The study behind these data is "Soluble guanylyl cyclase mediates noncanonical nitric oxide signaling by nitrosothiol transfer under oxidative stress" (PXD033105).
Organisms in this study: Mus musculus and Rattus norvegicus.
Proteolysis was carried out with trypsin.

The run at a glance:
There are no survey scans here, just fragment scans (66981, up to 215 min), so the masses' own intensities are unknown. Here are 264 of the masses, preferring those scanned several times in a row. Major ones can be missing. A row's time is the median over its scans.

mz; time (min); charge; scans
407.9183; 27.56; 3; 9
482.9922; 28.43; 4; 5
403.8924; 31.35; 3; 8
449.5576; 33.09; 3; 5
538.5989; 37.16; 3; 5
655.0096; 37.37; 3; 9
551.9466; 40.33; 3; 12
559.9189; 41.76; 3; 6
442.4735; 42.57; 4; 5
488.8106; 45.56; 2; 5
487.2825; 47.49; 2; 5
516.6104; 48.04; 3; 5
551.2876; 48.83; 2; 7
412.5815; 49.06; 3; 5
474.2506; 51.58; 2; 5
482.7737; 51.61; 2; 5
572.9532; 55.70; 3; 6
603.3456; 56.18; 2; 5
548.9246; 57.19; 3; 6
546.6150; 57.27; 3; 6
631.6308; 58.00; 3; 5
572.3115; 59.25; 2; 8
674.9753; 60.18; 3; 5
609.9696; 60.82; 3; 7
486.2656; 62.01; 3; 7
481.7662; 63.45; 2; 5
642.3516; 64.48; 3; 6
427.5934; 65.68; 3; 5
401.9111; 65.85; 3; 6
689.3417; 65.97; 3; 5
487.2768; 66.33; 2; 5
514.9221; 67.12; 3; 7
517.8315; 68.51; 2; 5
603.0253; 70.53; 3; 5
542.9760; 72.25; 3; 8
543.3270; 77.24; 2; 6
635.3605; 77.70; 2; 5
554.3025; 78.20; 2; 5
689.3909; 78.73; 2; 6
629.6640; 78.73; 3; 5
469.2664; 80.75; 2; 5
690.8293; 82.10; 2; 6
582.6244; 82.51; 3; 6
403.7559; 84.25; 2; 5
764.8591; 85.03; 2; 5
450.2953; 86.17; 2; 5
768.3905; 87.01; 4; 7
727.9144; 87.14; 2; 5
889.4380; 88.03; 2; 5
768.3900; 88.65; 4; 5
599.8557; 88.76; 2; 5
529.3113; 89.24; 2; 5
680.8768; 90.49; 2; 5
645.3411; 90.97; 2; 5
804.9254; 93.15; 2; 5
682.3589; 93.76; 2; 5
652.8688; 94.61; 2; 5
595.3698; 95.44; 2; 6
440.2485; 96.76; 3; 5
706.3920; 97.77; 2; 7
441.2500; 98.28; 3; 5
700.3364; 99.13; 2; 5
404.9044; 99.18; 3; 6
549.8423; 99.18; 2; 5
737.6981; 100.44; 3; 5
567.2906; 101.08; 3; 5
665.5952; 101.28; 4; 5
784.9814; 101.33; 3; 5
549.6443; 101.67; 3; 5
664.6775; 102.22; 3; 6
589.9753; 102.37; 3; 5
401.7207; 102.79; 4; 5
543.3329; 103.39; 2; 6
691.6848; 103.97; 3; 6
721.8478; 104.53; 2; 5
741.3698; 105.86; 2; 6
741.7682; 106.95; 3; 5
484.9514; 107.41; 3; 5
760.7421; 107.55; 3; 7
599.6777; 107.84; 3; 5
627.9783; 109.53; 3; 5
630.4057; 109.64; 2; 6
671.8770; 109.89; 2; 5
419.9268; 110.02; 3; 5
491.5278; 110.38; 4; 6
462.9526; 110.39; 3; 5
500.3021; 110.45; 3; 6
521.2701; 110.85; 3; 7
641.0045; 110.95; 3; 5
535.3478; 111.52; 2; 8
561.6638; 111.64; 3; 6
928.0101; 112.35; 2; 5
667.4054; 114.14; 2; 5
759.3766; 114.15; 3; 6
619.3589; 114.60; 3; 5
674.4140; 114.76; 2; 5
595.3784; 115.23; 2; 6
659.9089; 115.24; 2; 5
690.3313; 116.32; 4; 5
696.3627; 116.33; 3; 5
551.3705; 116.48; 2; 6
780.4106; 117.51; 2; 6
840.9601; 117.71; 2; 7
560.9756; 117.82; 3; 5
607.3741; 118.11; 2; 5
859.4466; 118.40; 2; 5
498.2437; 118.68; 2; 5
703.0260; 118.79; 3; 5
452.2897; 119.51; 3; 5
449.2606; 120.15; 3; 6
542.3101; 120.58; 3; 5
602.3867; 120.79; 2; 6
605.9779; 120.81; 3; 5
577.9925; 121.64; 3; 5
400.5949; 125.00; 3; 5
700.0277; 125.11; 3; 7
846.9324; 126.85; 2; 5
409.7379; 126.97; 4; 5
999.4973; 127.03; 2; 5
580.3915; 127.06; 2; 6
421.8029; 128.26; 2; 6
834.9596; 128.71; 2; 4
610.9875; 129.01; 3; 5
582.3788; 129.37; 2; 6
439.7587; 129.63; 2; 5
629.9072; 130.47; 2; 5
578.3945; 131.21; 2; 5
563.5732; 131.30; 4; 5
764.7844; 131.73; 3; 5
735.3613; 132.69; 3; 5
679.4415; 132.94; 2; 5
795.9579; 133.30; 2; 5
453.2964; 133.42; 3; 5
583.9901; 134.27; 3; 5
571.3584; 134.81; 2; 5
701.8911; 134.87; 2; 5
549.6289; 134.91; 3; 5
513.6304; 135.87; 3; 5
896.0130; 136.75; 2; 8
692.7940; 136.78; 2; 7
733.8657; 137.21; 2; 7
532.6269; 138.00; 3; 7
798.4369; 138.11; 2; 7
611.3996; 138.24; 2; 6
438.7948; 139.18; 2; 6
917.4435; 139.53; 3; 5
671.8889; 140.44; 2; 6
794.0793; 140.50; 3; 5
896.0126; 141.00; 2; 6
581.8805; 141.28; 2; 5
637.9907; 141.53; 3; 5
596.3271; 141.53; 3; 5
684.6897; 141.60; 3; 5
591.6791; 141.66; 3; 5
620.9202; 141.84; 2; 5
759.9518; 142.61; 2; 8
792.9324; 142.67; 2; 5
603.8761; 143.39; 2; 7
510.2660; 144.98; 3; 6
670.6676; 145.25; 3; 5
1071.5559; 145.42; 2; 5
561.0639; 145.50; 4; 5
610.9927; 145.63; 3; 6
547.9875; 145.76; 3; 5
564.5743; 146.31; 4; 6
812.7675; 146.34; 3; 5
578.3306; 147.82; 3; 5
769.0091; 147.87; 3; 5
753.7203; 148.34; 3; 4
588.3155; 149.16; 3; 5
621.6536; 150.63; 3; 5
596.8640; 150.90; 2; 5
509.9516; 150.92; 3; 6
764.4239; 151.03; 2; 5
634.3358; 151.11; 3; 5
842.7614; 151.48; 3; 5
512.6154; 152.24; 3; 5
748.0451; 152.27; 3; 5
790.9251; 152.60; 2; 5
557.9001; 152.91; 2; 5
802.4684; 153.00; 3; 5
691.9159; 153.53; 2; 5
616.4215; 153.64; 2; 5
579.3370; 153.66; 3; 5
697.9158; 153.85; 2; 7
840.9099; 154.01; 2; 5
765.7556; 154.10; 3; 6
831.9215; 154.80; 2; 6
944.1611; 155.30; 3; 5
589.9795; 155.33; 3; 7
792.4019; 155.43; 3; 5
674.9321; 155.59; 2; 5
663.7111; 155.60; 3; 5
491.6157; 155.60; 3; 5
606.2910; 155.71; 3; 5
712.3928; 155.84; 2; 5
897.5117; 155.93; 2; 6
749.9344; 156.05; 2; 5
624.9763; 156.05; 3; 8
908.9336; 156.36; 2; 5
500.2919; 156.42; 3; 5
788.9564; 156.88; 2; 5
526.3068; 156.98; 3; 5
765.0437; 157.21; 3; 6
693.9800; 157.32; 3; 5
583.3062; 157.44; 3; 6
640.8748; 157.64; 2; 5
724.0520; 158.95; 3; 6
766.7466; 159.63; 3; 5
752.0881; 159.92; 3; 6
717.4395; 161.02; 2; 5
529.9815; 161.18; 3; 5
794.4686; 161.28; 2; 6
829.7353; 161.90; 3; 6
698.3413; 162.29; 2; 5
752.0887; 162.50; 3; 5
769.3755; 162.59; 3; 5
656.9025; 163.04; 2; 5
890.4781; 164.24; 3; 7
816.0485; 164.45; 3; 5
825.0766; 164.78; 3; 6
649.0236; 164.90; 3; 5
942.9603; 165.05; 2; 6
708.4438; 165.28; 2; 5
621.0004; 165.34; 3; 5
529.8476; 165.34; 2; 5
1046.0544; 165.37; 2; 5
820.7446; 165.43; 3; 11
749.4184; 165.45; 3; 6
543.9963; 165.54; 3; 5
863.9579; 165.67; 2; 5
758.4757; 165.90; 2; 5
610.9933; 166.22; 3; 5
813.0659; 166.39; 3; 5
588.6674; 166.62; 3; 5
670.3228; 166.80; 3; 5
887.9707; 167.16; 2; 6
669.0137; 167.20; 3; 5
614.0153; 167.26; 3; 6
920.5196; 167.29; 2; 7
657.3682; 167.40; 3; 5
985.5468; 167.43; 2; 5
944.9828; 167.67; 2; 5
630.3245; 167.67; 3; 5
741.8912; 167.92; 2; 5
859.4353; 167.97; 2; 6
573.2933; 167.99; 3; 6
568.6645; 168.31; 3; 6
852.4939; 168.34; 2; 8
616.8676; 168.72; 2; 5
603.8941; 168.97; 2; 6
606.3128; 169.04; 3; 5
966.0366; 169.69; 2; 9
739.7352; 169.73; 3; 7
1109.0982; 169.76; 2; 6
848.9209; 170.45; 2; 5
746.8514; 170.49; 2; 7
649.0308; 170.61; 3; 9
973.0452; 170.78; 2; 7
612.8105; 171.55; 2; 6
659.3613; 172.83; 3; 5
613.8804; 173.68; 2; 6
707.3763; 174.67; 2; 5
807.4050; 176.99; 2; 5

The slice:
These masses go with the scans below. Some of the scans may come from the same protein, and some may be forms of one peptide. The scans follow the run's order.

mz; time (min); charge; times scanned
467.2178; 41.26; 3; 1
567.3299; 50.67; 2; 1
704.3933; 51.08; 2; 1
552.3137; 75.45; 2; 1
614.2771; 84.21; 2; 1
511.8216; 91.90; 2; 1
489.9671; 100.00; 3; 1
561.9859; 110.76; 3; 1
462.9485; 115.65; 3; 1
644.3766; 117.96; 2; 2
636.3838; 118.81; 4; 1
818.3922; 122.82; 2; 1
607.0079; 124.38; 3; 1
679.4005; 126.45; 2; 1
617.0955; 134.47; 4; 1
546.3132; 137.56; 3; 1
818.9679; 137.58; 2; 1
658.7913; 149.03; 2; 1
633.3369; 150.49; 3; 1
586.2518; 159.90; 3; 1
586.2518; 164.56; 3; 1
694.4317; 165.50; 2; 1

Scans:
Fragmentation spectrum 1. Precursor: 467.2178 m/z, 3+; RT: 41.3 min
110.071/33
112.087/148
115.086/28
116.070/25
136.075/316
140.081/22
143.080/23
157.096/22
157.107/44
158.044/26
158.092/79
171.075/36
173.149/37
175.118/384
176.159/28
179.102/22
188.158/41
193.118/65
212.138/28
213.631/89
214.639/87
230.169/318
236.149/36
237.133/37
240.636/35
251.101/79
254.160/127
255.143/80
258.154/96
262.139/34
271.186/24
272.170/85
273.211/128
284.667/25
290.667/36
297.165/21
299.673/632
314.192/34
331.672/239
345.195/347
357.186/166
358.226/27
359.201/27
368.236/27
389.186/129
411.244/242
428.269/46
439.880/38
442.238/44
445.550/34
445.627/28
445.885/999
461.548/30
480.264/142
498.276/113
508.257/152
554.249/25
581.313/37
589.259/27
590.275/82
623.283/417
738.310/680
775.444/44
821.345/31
Peak assignments:
| m/z | ion |
|---|---|
| 112.087 | immonium R-NH3 |
| 136.075 | immonium Y |
| 157.107 | y1-H2O |
| 158.092 | y1-NH3 |
| 175.118 | y1 |
| 214.639 | y3^2+ |
| 230.169 | intact tag |
| 254.160 | internal PR |
| 258.154 | y4^2+ |
| 299.673 | y5-CH4SO^2+ |
| 314.192 | y2-NH3 |
| 331.672 | y5^2+ |
| 345.195 | b1 |
| 357.186 | y6-CH4SO^2+ |
| 389.186 | y6^2+ |
| 411.244 | y3-NH3 |
| 428.269 | y3 |
| 445.885 | parent-CH4SO^3+ |
| 480.264 | a2 |
| 498.276 | y4-NH3 |
| 508.257 | b2 |
| 623.283 | b3 |
| 738.310 | b4 |
| 821.345 | b5-CH4SO |
Suggested sequence: (tmt)-DYDDM(ox)SPRR - 0.99
Protein: Heterogeneous nuclear ribonucleoprotein K (Hnrnpk, P61980, Rattus norvegicus)

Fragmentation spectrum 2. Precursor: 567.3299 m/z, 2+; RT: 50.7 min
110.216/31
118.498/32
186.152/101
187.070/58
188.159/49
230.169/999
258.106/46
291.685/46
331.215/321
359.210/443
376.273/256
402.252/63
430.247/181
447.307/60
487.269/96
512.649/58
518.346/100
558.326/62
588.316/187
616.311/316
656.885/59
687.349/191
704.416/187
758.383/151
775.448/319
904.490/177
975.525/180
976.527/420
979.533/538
Peak assignments:
| m/z | ion |
|---|---|
| 187.070 | internal GE |
| 230.169 | intact tag |
| 258.106 | internal AGE |
| 331.215 | a1 |
| 359.210 | b1 |
| 376.273 | y1 |
| 402.252 | a2 |
| 430.247 | b2 |
| 447.307 | y2 |
| 487.269 | b3 |
| 518.346 | y3 |
| 558.326 | parent-H2O^2+ |
| 588.316 | a4 |
| 616.311 | b4 |
| 687.349 | b5 |
| 704.416 | y5 |
| 758.383 | b6 |
| 775.448 | y6 |
Suggested sequence: (tmt)-EAGEAAK(tmt) - 0.99
Protein: Coiled-coil and C2 domain-containing protein 1B (Cc2d1b, Q5FVK6, Rattus norvegicus)

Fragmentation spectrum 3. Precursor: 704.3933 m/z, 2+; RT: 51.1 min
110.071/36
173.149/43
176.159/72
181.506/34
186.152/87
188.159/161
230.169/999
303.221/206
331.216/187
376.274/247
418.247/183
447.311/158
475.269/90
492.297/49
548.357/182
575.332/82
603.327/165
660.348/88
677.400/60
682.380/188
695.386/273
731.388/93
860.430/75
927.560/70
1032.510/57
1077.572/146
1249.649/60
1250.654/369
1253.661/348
Peak assignments:
| m/z | ion |
|---|---|
| 230.169 | intact tag |
| 303.221 | a1 |
| 331.216 | b1 |
| 376.274 | y1 |
| 418.247 | b2 |
| 447.311 | y2 |
| 475.269 | b3 |
| 548.357 | y3 |
| 575.332 | a4 |
| 603.327 | b4 |
| 660.348 | b5 |
| 677.400 | y4 |
| 695.386 | parent-H2O^2+ |
| 731.388 | b6 |
| 860.430 | b7 |
| 1032.510 | b9 |
| 1077.572 | y9 |
Suggested sequence: (tmt)-TSGQGAETAK(tmt) - 0.99
Protein: Coiled-coil and C2 domain-containing protein 1B (Cc2d1b, Q5FVK6, Rattus norvegicus)

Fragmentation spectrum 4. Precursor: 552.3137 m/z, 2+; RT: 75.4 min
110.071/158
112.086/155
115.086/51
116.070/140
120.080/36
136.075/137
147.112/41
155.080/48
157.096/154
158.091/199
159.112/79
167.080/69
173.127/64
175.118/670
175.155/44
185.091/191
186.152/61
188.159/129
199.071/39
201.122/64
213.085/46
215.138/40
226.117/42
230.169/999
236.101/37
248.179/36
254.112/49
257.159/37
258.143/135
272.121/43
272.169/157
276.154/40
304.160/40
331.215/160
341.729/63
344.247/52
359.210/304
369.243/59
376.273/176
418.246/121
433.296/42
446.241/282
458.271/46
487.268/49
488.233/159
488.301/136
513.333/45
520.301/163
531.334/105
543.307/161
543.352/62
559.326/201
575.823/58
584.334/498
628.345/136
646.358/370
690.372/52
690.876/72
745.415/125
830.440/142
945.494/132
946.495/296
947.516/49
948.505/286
Peak assignments:
| m/z | ion |
|---|---|
| 112.086 | immonium R-NH3 |
| 158.091 | y1-NH3 |
| 175.118 | y1 |
| 230.169 | intact tag |
| 254.112 | internal SPS-H2O |
| 257.159 | y2-NH3 |
| 272.121 | internal SPS |
| 331.215 | a1 |
| 359.210 | b1 |
| 418.246 | a2 |
| 446.241 | b2 |
| 458.271 | y4 |
| 531.334 | a3 |
| 543.307 | parent-H2O^2+ |
| 559.326 | b3 |
| 628.345 | b4-H2O |
| 646.358 | b4 |
| 745.415 | y7 |
| 830.440 | b6 |
Suggested sequence: (tmt)-ESLSPSVR - 0.95
Protein: Coiled-coil and C2 domain-containing protein 1B (Cc2d1b, Q5FVK6, Rattus norvegicus)

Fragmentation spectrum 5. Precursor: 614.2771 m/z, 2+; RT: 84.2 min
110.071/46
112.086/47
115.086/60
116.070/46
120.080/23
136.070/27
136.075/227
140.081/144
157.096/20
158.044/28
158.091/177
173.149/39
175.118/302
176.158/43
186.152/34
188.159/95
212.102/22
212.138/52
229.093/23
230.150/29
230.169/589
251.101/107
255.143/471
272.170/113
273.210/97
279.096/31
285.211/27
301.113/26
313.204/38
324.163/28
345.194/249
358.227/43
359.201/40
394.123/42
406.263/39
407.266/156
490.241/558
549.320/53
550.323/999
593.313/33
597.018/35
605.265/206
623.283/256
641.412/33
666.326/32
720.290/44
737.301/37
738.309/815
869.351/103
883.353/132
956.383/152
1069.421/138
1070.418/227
Relative to scan 1, the neutral mass is about 172.09 Da lighter. Recurring here: scan 1's b1, b3, b4 and y1.
Peak assignments:
| m/z | ion |
|---|---|
| 112.086 | immonium R-NH3 |
| 136.075 | immonium Y |
| 158.091 | y1-NH3 |
| 175.118 | y1 |
| 230.169 | intact tag |
| 251.101 | internal YD-CO |
| 255.143 | y2-NH3 |
| 272.170 | y2 |
| 279.096 | internal YD |
| 345.194 | b1 |
| 359.201 | y3 |
| 394.123 | internal YDD |
| 490.241 | y4 |
| 605.265 | y5 |
| 623.283 | b3 |
| 720.290 | y6 |
| 738.309 | b4 |
| 869.351 | b5 |
| 883.353 | y7 |
| 956.383 | b6 |
Suggested sequence: (tmt)-DYDDMSPR - 0.99
Protein: Heterogeneous nuclear ribonucleoprotein K (Hnrnpk, P61980, Rattus norvegicus)

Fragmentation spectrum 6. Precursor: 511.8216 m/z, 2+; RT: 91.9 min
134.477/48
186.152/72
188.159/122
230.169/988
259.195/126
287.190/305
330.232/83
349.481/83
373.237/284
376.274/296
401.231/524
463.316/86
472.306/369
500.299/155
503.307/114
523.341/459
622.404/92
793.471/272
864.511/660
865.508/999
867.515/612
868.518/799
Peak assignments: -
Suggested sequence: unidentified

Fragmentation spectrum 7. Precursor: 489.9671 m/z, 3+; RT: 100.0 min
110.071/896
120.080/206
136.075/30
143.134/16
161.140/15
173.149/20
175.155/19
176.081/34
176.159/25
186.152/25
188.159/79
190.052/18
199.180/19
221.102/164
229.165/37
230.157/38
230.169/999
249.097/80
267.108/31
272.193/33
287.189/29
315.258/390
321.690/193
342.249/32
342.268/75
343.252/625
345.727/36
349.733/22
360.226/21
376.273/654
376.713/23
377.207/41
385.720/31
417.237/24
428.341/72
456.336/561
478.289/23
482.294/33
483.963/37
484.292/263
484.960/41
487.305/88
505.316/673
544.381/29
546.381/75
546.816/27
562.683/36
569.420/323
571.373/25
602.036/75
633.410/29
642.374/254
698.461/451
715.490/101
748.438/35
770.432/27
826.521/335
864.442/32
Peak assignments:
| m/z | ion |
|---|---|
| 110.071 | immonium H |
| 230.169 | intact tag |
| 249.097 | internal HE-H2O |
| 267.108 | internal HE |
| 315.258 | a1 |
| 321.690 | y3^2+ |
| 343.252 | b1 |
| 376.273 | y1 |
| 376.713 | y4-H2O^2+ |
| 377.207 | y4-NH3^2+ |
| 385.720 | y4^2+ |
| 428.341 | a2 |
| 456.336 | b2 |
| 482.294 | b6^2+ |
| 483.963 | parent-H2O^3+ |
| 484.292 | parent-NH3^3+ |
| 487.305 | y2-H2O |
| 505.316 | y2 |
| 546.816 | b7^2+ |
| 569.420 | b3 |
| 642.374 | y3 |
| 698.461 | b4 |
| 770.432 | y4 |
| 826.521 | b5 |
Suggested sequence: (tmt)-ILLEQHEK(tmt) - 0.99
Protein: Coiled-coil and C2 domain-containing protein 1B (Cc2d1b, Q5FVK6, Rattus norvegicus)

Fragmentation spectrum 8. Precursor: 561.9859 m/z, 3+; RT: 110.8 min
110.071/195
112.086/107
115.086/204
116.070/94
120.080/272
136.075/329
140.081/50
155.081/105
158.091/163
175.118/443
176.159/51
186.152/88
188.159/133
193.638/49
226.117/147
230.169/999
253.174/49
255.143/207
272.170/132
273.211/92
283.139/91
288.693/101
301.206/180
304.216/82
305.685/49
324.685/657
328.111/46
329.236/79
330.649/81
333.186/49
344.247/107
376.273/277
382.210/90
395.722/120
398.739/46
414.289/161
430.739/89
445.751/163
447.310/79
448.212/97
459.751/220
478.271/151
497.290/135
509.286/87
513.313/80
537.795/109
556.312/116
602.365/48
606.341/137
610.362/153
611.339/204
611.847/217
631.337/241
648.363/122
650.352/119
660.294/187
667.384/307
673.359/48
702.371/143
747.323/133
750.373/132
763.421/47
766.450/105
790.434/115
Peak assignments:
| m/z | ion |
|---|---|
| 112.086 | immonium R-NH3 |
| 120.080 | immonium F |
| 155.081 | internal GP |
| 158.091 | y1-NH3 |
| 175.118 | y1 |
| 193.638 | b1^2+ |
| 226.117 | internal PQ |
| 230.169 | intact tag |
| 255.143 | y2-NH3 |
| 272.170 | y2 |
| 283.139 | internal GPQ |
| 305.685 | y5^2+ |
| 324.685 | b3^2+ |
| 395.722 | b5^2+ |
| 459.751 | b6^2+ |
| 509.286 | b7^2+ |
| 513.313 | y4 |
| 537.795 | b8^2+ |
| 556.312 | parent-NH3^3+ |
| 610.362 | y5 |
| 631.337 | b3-NH3 |
| 648.363 | b3 |
| 650.352 | b10^2+ |
| 667.384 | y6 |
| 702.371 | b4-NH3 |
| 766.450 | y7 |
| 790.434 | b5 |
Suggested sequence: (tmt)-RFDAAQVGPQIPR - 0.99
Protein: F-box/LRR-repeat protein 15 (Fbxl15, D4ABB4, Rattus norvegicus)

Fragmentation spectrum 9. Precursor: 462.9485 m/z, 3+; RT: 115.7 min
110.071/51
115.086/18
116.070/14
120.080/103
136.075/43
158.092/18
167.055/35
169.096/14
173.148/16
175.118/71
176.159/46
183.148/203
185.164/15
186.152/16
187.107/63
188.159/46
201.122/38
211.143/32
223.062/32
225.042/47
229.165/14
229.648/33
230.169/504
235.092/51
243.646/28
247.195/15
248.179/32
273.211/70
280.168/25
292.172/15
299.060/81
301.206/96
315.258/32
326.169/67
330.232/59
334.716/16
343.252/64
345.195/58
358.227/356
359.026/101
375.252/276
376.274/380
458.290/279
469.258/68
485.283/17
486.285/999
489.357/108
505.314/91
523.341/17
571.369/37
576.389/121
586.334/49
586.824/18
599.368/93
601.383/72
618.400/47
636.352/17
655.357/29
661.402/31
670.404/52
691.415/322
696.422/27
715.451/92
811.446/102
Peak assignments:
| m/z | ion |
|---|---|
| 183.148 | internal PI-CO |
| 201.122 | internal LS |
| 211.143 | internal PI |
| 230.169 | intact tag |
| 273.211 | a1 |
| 301.206 | b1 |
| 326.169 | internal PID |
| 330.232 | a2 |
| 358.227 | b2 |
| 376.274 | y1 |
| 458.290 | a3 |
| 469.258 | b3-NH3 |
| 486.285 | b3 |
| 576.389 | y3 |
| 691.415 | y4 |
| 696.422 | b5 |
| 811.446 | b6 |
Suggested sequence: (tmt)-AGQPIDLSK(tmt) - 0.95
Protein: Coiled-coil and C2 domain-containing protein 1B (Cc2d1b, Q5FVK6, Rattus norvegicus)

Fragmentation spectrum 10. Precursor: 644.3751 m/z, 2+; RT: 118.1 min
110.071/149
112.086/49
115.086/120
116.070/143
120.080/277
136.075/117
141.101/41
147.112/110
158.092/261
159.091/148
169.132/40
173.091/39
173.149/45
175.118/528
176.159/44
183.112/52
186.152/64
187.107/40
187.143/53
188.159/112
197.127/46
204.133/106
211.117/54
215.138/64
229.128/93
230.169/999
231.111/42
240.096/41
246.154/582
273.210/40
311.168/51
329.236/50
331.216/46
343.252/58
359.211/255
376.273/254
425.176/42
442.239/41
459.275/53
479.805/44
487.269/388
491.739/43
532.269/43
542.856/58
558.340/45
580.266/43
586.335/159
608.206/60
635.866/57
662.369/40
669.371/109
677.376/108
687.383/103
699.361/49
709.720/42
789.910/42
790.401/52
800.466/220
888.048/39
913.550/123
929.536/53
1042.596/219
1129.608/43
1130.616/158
Peak assignments:
| m/z | ion |
|---|---|
| 112.086 | immonium R-NH3 |
| 158.092 | y1-NH3 |
| 175.118 | y1 |
| 187.143 | internal TL-CO |
| 197.127 | internal TL-H2O |
| 215.138 | internal TL |
| 229.128 | y2-NH3 |
| 230.169 | intact tag |
| 246.154 | y2 |
| 331.216 | a1 |
| 359.211 | b1 |
| 459.275 | a2 |
| 487.269 | b2 |
| 558.340 | a3 |
| 586.335 | b3 |
| 635.866 | parent-NH3^2+ |
| 669.371 | b4-H2O |
| 687.383 | b4 |
| 800.466 | b5 |
| 913.550 | b6 |
| 929.536 | y8 |
| 1042.596 | b7 |
Suggested sequence: (tmt)-EQVTLLEAR - 0.99
Protein: Coiled-coil and C2 domain-containing protein 1B (Cc2d1b, Q5FVK6, Rattus norvegicus)

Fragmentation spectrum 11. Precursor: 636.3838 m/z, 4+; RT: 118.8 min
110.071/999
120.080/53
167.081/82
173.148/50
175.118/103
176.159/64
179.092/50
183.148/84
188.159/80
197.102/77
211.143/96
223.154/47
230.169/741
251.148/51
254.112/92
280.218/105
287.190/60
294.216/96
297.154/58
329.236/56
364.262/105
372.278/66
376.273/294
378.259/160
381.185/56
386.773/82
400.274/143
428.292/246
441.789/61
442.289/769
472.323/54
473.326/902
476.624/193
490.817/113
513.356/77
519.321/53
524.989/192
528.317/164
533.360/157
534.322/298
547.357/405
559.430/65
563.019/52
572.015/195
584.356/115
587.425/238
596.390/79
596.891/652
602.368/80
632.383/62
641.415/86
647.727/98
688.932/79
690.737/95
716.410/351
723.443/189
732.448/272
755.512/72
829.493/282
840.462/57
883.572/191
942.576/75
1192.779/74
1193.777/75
Peak assignments:
| m/z | ion |
|---|---|
| 110.071 | immonium H |
| 183.148 | internal PL-CO |
| 211.143 | internal PL |
| 223.154 | internal HL-CO |
| 230.169 | intact tag |
| 251.148 | internal HL |
| 294.216 | b1^2+ |
| 297.154 | internal PAQ |
| 376.273 | y1 |
| 378.259 | b3^2+ |
| 442.289 | b4^2+ |
| 473.326 | y2 |
| 490.817 | b5^2+ |
| 534.322 | b11^3+ |
| 547.357 | b6^2+ |
| 559.430 | a1 |
| 572.015 | b12^3+ |
| 584.356 | y3-H2O |
| 587.425 | b1 |
| 596.891 | b7^2+ |
| 602.368 | y3 |
| 647.727 | b14^3+ |
| 688.932 | b9^2+ |
| 690.737 | b15^3+ |
| 716.410 | y4 |
| 723.443 | b10-H2O^2+ |
| 732.448 | b10^2+ |
| 755.512 | b3 |
| 829.493 | y5 |
| 883.572 | b4 |
| 942.576 | y6 |
| 1192.779 | b7 |
| 1193.777 | b7 isotope |
Suggested sequence: (tmt)-K(tmt)PAQPLVPSSHLLNEPK(tmt) - 0.99
Protein: Coiled-coil and C2 domain-containing protein 1B (Cc2d1b, Q5FVK6, Rattus norvegicus)

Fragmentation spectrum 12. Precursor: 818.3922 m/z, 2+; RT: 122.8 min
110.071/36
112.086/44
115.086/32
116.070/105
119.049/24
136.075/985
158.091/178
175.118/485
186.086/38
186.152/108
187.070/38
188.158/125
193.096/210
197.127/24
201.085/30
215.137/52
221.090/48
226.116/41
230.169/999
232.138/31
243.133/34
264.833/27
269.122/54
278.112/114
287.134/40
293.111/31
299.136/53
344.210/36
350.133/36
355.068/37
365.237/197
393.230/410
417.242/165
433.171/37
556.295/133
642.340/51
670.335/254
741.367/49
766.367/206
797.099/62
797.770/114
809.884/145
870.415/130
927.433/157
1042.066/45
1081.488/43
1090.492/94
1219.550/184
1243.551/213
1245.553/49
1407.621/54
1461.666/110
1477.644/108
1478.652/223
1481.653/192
Peak assignments:
| m/z | ion |
|---|---|
| 112.086 | immonium R-NH3 |
| 136.075 | immonium Y |
| 158.091 | y1-NH3 |
| 175.118 | y1 |
| 186.086 | internal NA |
| 187.070 | internal EG |
| 193.096 | internal GY-CO |
| 201.085 | internal AE |
| 215.137 | internal EL-CO |
| 221.090 | internal GY |
| 230.169 | intact tag |
| 243.133 | internal EL |
| 278.112 | internal YN |
| 287.134 | y2-NH3 |
| 293.111 | internal YE |
| 350.133 | internal EGY |
| 365.237 | a1 |
| 393.230 | b1 |
| 417.242 | y3 |
| 556.295 | b2 |
| 642.340 | a3 |
| 670.335 | b3 |
| 741.367 | b4 |
| 766.367 | y6 |
| 809.884 | parent-NH3^2+ |
| 870.415 | b5 |
| 927.433 | b6 |
| 1090.492 | b7 |
| 1219.550 | b8 |
| 1243.551 | y10 |
| 1461.666 | b10 |
Suggested sequence: (tmt)-YYNAEGYELER - 0.99
Protein: ATP-binding cassette sub-family B member 6 (Abcb6, O70595, Rattus norvegicus)

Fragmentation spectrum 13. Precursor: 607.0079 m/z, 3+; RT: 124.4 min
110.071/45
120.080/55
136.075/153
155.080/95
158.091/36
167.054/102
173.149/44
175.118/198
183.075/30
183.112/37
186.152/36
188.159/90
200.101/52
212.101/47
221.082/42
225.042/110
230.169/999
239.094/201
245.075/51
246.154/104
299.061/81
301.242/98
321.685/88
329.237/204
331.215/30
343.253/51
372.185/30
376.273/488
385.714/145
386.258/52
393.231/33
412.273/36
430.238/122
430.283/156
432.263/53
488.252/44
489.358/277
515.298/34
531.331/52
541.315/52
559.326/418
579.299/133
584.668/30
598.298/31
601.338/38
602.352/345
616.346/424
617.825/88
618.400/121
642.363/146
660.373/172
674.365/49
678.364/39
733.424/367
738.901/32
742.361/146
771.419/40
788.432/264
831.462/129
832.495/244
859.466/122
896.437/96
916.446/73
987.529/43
Peak assignments:
| m/z | ion |
|---|---|
| 200.101 | internal QA |
| 230.169 | intact tag |
| 245.075 | internal DE |
| 301.242 | a1 |
| 329.237 | b1 |
| 376.273 | y1 |
| 412.273 | b2-H2O |
| 430.283 | b2 |
| 489.358 | y2 |
| 531.331 | a3 |
| 541.315 | b3-H2O |
| 559.326 | b3 |
| 601.338 | parent-NH3^3+ |
| 618.400 | y3 |
| 642.363 | b4-H2O |
| 660.373 | b4 |
| 733.424 | y4 |
| 788.432 | b5 |
| 832.495 | y5 |
| 859.466 | b6 |
| 987.529 | b7 |
Suggested sequence: (tmt)-VTETQAQVDELK(tmt) - 0.99
Protein: Vesicle-associated membrane protein 7 (Vamp7, Q9JHW5, Rattus norvegicus)

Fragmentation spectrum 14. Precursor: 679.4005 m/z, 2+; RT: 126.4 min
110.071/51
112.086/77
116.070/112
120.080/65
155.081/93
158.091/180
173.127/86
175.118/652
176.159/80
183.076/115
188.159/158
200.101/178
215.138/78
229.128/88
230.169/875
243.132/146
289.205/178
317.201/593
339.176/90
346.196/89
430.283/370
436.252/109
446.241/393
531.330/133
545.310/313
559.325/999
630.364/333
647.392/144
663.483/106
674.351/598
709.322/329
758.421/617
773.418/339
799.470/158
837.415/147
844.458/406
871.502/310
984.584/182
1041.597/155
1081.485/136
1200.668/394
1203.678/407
Peak assignments:
| m/z | ion |
|---|---|
| 112.086 | immonium R-NH3 |
| 158.091 | y1-NH3 |
| 175.118 | y1 |
| 200.101 | internal AQ |
| 215.138 | internal LE-CO |
| 229.128 | y2-NH3 |
| 230.169 | intact tag |
| 243.132 | internal LE |
| 289.205 | a1 |
| 317.201 | b1 |
| 430.283 | b2 |
| 531.330 | a3 |
| 559.325 | b3 |
| 630.364 | b4 |
| 758.421 | b5 |
| 799.470 | y7 |
| 871.502 | b6 |
| 984.584 | b7 |
| 1041.597 | y9 |
Suggested sequence: (tmt)-SLEAQIIQAR - 0.99
Protein: Coiled-coil and C2 domain-containing protein 1B (Cc2d1b, Q5FVK6, Rattus norvegicus)

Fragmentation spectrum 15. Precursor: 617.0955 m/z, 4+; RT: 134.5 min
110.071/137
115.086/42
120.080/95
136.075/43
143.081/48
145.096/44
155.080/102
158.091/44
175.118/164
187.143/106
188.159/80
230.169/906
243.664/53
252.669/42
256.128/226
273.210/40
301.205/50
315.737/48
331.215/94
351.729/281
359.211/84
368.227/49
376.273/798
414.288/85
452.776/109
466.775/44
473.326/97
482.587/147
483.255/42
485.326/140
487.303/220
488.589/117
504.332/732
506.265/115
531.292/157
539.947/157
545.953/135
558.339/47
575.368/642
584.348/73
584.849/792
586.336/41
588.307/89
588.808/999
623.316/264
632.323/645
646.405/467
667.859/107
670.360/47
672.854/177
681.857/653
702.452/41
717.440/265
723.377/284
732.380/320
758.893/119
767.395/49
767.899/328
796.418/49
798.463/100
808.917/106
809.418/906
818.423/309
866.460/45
Peak assignments:
| m/z | ion |
|---|---|
| 115.086 | internal AA-CO |
| 143.081 | internal AA |
| 230.169 | intact tag |
| 252.669 | y2^2+ |
| 351.729 | b2^2+ |
| 376.273 | y1 |
| 466.775 | b4^2+ |
| 487.303 | y2-NH3 |
| 504.332 | y2 |
| 531.292 | b5^2+ |
| 558.339 | y3-NH3 |
| 575.368 | y3 |
| 588.808 | b6^2+ |
| 623.316 | b7-H2O^2+ |
| 632.323 | b7^2+ |
| 646.405 | y4 |
| 672.854 | b8-H2O^2+ |
| 681.857 | b8^2+ |
| 702.452 | b2 |
| 717.440 | y5 |
| 723.377 | b9-H2O^2+ |
| 732.380 | b9^2+ |
| 758.893 | b10-H2O^2+ |
| 767.899 | b10^2+ |
| 809.418 | b11-H2O^2+ |
| 818.423 | b11^2+ |
Suggested sequence: (tmt)-K(tmt)DTEEDSVTATLAAAQK(tmt) - 0.99
Protein: Coiled-coil and C2 domain-containing protein 1B (Cc2d1b, Q5FVK6, Rattus norvegicus)

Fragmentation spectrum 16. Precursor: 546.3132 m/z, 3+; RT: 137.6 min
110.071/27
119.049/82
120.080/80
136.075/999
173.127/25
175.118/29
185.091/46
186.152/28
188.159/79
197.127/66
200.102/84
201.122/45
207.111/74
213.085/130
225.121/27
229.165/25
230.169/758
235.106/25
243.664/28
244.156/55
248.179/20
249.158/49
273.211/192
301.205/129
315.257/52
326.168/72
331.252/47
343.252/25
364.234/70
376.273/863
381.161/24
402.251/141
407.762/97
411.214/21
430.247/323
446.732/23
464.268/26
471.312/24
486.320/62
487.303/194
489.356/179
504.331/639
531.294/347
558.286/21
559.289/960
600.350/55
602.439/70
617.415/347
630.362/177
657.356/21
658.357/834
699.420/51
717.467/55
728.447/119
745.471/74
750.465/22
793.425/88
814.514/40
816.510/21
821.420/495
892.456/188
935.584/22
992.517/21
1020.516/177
Peak assignments:
| m/z | ion |
|---|---|
| 136.075 | immonium Y |
| 200.102 | internal AQ |
| 207.111 | internal YA-CO |
| 230.169 | intact tag |
| 235.106 | internal YA |
| 244.156 | y2-NH3^2+ |
| 273.211 | a1 |
| 301.205 | b1 |
| 376.273 | y1 |
| 402.251 | a2 |
| 430.247 | b2 |
| 486.320 | y2-H2O |
| 487.303 | y2-NH3 |
| 504.331 | y2 |
| 531.294 | a3 |
| 559.289 | b3 |
| 617.415 | y3 |
| 630.362 | a4 |
| 658.357 | b4 |
| 728.447 | y4-NH3 |
| 745.471 | y4 |
| 793.425 | a5 |
| 816.510 | y5 |
| 821.420 | b5 |
| 892.456 | b6 |
| 992.517 | a7 |
| 1020.516 | b7 |
Suggested sequence: (tmt)-AEEVYAQLQK(tmt) - 0.99
Protein: Coiled-coil and C2 domain-containing protein 1B (Cc2d1b, Q5FVK6, Rattus norvegicus)

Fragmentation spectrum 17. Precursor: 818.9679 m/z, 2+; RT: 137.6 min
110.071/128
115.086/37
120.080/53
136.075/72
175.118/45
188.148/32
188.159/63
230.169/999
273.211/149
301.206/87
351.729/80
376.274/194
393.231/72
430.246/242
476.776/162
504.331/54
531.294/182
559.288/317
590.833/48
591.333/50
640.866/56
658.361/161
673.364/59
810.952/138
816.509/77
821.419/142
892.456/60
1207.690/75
Same neutral mass as scan 16, at another charge and at about the same time. Shared peaks include scan 16's b2, b3, b4, b5, b6, y1, y2 and y5.
Peak assignments:
| m/z | ion |
|---|---|
| 136.075 | immonium Y |
| 230.169 | intact tag |
| 273.211 | a1 |
| 301.206 | b1 |
| 376.274 | y1 |
| 430.246 | b2 |
| 504.331 | y2 |
| 531.294 | a3 |
| 559.288 | b3 |
| 658.361 | b4 |
| 816.509 | y5 |
| 821.419 | b5 |
| 892.456 | b6 |
| 1207.690 | y8 |
Suggested sequence: (tmt)-AEEVYAQLQK(tmt) - 0.99
Protein: Coiled-coil and C2 domain-containing protein 1B (Cc2d1b, Q5FVK6, Rattus norvegicus)

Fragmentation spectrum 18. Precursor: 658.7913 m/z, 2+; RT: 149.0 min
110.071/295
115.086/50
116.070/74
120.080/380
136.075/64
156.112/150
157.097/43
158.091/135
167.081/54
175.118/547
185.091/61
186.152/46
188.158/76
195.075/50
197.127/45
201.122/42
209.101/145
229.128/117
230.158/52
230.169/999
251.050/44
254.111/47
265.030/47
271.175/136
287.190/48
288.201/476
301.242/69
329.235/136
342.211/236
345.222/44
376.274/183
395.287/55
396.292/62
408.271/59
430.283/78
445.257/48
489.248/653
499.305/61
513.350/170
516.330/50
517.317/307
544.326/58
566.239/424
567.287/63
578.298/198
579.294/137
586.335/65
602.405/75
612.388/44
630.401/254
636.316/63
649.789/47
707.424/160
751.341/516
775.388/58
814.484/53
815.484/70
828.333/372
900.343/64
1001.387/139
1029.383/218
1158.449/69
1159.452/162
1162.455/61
Peak assignments:
| m/z | ion |
|---|---|
| 120.080 | immonium F |
| 158.091 | y1-NH3 |
| 175.118 | y1 |
| 230.169 | intact tag |
| 265.030 | internal DC(mmts) |
| 271.175 | y2-NH3 |
| 287.190 | b1 |
| 288.201 | y2 |
| 489.248 | b3 |
| 566.239 | y4 |
| 636.316 | b4 |
| 649.789 | parent-H2O^2+ |
| 751.341 | b5 |
| 828.333 | y6 |
| 900.343 | b6 |
| 1001.387 | a7 |
| 1029.383 | b7 |
Suggested sequence: (tmt)-GSDFDC(mmts)ELR - 0.99
Protein: Heterogeneous nuclear ribonucleoprotein K (Hnrnpk, P61980, Rattus norvegicus)

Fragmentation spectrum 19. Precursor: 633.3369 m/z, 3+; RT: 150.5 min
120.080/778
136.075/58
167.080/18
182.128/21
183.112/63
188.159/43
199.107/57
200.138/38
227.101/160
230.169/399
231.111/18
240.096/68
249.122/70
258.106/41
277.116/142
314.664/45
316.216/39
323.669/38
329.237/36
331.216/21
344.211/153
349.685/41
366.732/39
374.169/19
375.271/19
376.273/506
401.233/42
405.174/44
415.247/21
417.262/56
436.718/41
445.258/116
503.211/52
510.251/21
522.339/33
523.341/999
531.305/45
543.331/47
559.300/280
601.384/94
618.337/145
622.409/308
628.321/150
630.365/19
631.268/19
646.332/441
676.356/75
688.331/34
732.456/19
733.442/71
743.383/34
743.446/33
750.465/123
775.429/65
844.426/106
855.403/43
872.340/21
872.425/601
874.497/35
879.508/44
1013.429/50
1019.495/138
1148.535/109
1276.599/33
Peak assignments:
| m/z | ion |
|---|---|
| 120.080 | immonium F |
| 199.107 | internal PE-CO |
| 227.101 | internal PE |
| 230.169 | intact tag |
| 240.096 | internal EQ-H2O |
| 249.122 | internal EF-CO |
| 258.106 | internal EQ |
| 277.116 | internal EF |
| 316.216 | a1 |
| 344.211 | b1 |
| 374.169 | internal PEF |
| 376.273 | y1 |
| 405.174 | internal FEQ |
| 417.262 | a2 |
| 445.258 | b2 |
| 503.211 | internal PEFE |
| 523.341 | y2 |
| 531.305 | a3 |
| 559.300 | b3 |
| 618.337 | a4 |
| 622.409 | y3 |
| 628.321 | b4-H2O |
| 631.268 | internal PEFEQ |
| 646.332 | b4 |
| 732.456 | y4-H2O |
| 733.442 | y4-NH3 |
| 743.383 | b5 |
| 750.465 | y4 |
| 844.426 | a6 |
| 855.403 | b6-NH3 |
| 872.425 | b6 |
| 879.508 | y5 |
| 1019.495 | b7 |
| 1148.535 | b8 |
| 1276.599 | b9 |
Suggested sequence: (tmt)-NTNSPEFEQVFK(tmt) - 0.99
Protein: Coiled-coil and C2 domain-containing protein 1B (Cc2d1b, Q5FVK6, Rattus norvegicus)

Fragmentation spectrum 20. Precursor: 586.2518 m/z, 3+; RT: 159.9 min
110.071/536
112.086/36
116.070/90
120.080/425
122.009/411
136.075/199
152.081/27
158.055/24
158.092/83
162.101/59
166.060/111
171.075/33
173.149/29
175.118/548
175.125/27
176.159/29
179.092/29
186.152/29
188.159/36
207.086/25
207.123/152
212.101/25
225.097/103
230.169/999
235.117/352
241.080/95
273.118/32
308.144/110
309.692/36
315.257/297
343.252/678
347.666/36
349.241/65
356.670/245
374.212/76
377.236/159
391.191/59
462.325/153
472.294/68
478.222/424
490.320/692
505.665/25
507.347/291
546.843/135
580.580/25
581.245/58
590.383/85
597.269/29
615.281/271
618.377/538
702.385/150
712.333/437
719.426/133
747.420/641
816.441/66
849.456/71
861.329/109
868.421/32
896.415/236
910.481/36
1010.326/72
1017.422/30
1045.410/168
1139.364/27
Peak assignments:
| m/z | ion |
|---|---|
| 110.071 | immonium H |
| 112.086 | immonium R-NH3 |
| 120.080 | immonium F |
| 158.092 | y1-NH3 |
| 175.118 | y1 |
| 207.086 | internal HS-H2O |
| 207.123 | internal PH-CO |
| 225.097 | internal HS |
| 230.169 | intact tag |
| 235.117 | internal PH |
| 273.118 | y2-NH3 |
| 308.144 | y5^2+ |
| 315.257 | a1 |
| 343.252 | b1 |
| 347.666 | y6-H2O^2+ |
| 356.670 | y6^2+ |
| 391.191 | y3 |
| 462.325 | a2 |
| 478.222 | y4 |
| 490.320 | b2 |
| 505.665 | y8^2+ |
| 580.580 | parent-NH3^3+ |
| 590.383 | a3 |
| 597.269 | y5-H2O |
| 615.281 | y5 |
| 618.377 | b3 |
| 712.333 | y6 |
| 719.426 | a4 |
| 747.420 | b4 |
| 861.329 | y7 |
| 868.421 | a5 |
| 896.415 | b5 |
| 1010.326 | y8 |
| 1017.422 | a6 |
| 1045.410 | b6 |
| 1139.364 | y9 |
Suggested sequence: (tmt)-LFQEC(mmts)C(mmts)PHSTDR - 0.99
Protein: Heterogeneous nuclear ribonucleoprotein K (Hnrnpk, P61980, Rattus norvegicus)

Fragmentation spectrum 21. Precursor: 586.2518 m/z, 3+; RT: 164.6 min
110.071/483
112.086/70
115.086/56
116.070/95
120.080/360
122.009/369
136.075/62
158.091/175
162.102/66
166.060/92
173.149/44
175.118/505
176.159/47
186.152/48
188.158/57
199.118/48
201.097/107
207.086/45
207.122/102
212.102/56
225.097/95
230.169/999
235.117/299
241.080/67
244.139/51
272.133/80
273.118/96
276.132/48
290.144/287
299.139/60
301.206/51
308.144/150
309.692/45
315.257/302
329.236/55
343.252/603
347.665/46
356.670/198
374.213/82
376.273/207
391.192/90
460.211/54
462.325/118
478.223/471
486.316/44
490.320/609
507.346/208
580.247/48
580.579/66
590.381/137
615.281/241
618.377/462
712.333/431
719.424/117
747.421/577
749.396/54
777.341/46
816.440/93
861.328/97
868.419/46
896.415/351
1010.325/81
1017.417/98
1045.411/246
Same precursor as scan 20, but 5 min later. Shared peaks include scan 20's y3, y4, y5, y5^2+, y6, y6^2+, y7 and y8.
Peak assignments:
| m/z | ion |
|---|---|
| 110.071 | immonium H |
| 112.086 | immonium R-NH3 |
| 120.080 | immonium F |
| 158.091 | y1-NH3 |
| 175.118 | y1 |
| 207.086 | internal HS-H2O |
| 207.122 | internal PH-CO |
| 225.097 | internal HS |
| 230.169 | intact tag |
| 235.117 | internal PH |
| 272.133 | y2-H2O |
| 273.118 | y2-NH3 |
| 276.132 | internal FQ |
| 290.144 | y2 |
| 299.139 | y5-H2O^2+ |
| 308.144 | y5^2+ |
| 315.257 | a1 |
| 343.252 | b1 |
| 347.665 | y6-H2O^2+ |
| 356.670 | y6^2+ |
| 391.192 | y3 |
| 460.211 | y4-H2O |
| 462.325 | a2 |
| 478.223 | y4 |
| 490.320 | b2 |
| 580.247 | parent-H2O^3+ |
| 580.579 | parent-NH3^3+ |
| 590.381 | a3 |
| 615.281 | y5 |
| 618.377 | b3 |
| 712.333 | y6 |
| 719.424 | a4 |
| 747.421 | b4 |
| 861.328 | y7 |
| 868.419 | a5 |
| 896.415 | b5 |
| 1010.325 | y8 |
| 1017.417 | a6 |
| 1045.411 | b6 |
Suggested sequence: (tmt)-LFQEC(mmts)C(mmts)PHSTDR - 0.99
Protein: Heterogeneous nuclear ribonucleoprotein K (Hnrnpk, P61980, Rattus norvegicus)

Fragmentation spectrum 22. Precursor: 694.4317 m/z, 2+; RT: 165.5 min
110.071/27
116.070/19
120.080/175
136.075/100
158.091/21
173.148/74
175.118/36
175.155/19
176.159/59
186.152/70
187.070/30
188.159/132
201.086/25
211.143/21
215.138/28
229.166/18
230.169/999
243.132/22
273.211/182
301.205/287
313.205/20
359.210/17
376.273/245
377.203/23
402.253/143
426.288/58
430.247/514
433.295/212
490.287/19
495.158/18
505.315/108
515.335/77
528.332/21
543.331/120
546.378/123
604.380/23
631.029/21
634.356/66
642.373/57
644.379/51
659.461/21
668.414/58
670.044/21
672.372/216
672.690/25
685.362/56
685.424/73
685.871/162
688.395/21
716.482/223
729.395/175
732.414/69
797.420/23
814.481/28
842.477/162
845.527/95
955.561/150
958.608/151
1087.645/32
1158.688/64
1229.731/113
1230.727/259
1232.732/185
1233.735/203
Peak assignments:
| m/z | ion |
|---|---|
| 187.070 | internal EG |
| 215.138 | internal EL-CO |
| 230.169 | intact tag |
| 243.132 | internal EL |
| 273.211 | a1 |
| 301.205 | b1 |
| 376.273 | y1 |
| 402.253 | a2 |
| 430.247 | b2 |
| 433.295 | y2 |
| 515.335 | a3 |
| 543.331 | b3 |
| 546.378 | y3 |
| 644.379 | a4 |
| 659.461 | y4 |
| 672.372 | b4 |
| 685.424 | parent-H2O^2+ |
| 716.482 | y5 |
| 729.395 | b5 |
| 814.481 | a6 |
| 842.477 | b6 |
| 845.527 | y6 |
| 955.561 | b7 |
| 958.608 | y7 |
| 1087.645 | y8 |
Suggested sequence: (tmt)-AELEGLLGK(tmt) - 0.99
Protein: NAD(P)H pyrophosphatase NUDT13, mitochondrial (Nudt13, Q8JZU0, Mus musculus)

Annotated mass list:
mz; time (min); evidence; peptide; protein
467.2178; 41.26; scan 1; (tmt)-DYDDM(ox)SPRR; Hnrnpk
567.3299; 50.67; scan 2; (tmt)-EAGEAAK(tmt); Cc2d1b
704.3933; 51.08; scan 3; (tmt)-TSGQGAETAK(tmt); Cc2d1b
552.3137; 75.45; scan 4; (tmt)-ESLSPSVR; Cc2d1b
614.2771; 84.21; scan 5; (tmt)-DYDDMSPR; Hnrnpk
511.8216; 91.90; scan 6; not assigned; -
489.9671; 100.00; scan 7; (tmt)-ILLEQHEK(tmt); Cc2d1b
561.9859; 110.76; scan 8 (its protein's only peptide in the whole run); (tmt)-RFDAAQVGPQIPR; Fbxl15 (rests on one peptide)
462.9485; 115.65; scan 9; (tmt)-AGQPIDLSK(tmt); Cc2d1b
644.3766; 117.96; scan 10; (tmt)-EQVTLLEAR; Cc2d1b
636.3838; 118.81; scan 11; (tmt)-K(tmt)PAQPLVPSSHLLNEPK(tmt); Cc2d1b
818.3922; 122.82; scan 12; (tmt)-YYNAEGYELER; Abcb6
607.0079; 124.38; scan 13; (tmt)-VTETQAQVDELK(tmt); Vamp7
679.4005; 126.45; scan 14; (tmt)-SLEAQIIQAR; Cc2d1b
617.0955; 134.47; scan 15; (tmt)-K(tmt)DTEEDSVTATLAAAQK(tmt); Cc2d1b
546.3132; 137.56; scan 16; (tmt)-AEEVYAQLQK(tmt); Cc2d1b
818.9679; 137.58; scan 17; (tmt)-AEEVYAQLQK(tmt); Cc2d1b
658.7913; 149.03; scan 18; (tmt)-GSDFDC(mmts)ELR; Hnrnpk
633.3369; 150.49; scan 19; (tmt)-NTNSPEFEQVFK(tmt); Cc2d1b
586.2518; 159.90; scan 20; (tmt)-LFQEC(mmts)C(mmts)PHSTDR; Hnrnpk
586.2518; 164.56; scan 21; (tmt)-LFQEC(mmts)C(mmts)PHSTDR; Hnrnpk
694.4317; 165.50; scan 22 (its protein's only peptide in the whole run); (tmt)-AELEGLLGK(tmt); Nudt13 (rests on one peptide)

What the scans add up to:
- Scans 1, 5, 18, 20 and 21: 4 peptides of Heterogeneous nuclear ribonucleoprotein K (Hnrnpk, P61980, Rattus norvegicus). These scans cover residues 140-148, 180-191 and 279-287 of its 463 residues.
- Scans 2, 3, 4, 7, 9, 10, 11, 14, 15, 16, 17 and 19: 11 peptides of Coiled-coil and C2 domain-containing protein 1B (Cc2d1b, Q5FVK6, Rattus norvegicus). These scans cover residues 12-21, 187-193, 455-471, 497-513, 519-535, 564-582, 608-625 and 740-751 of its 850 residues.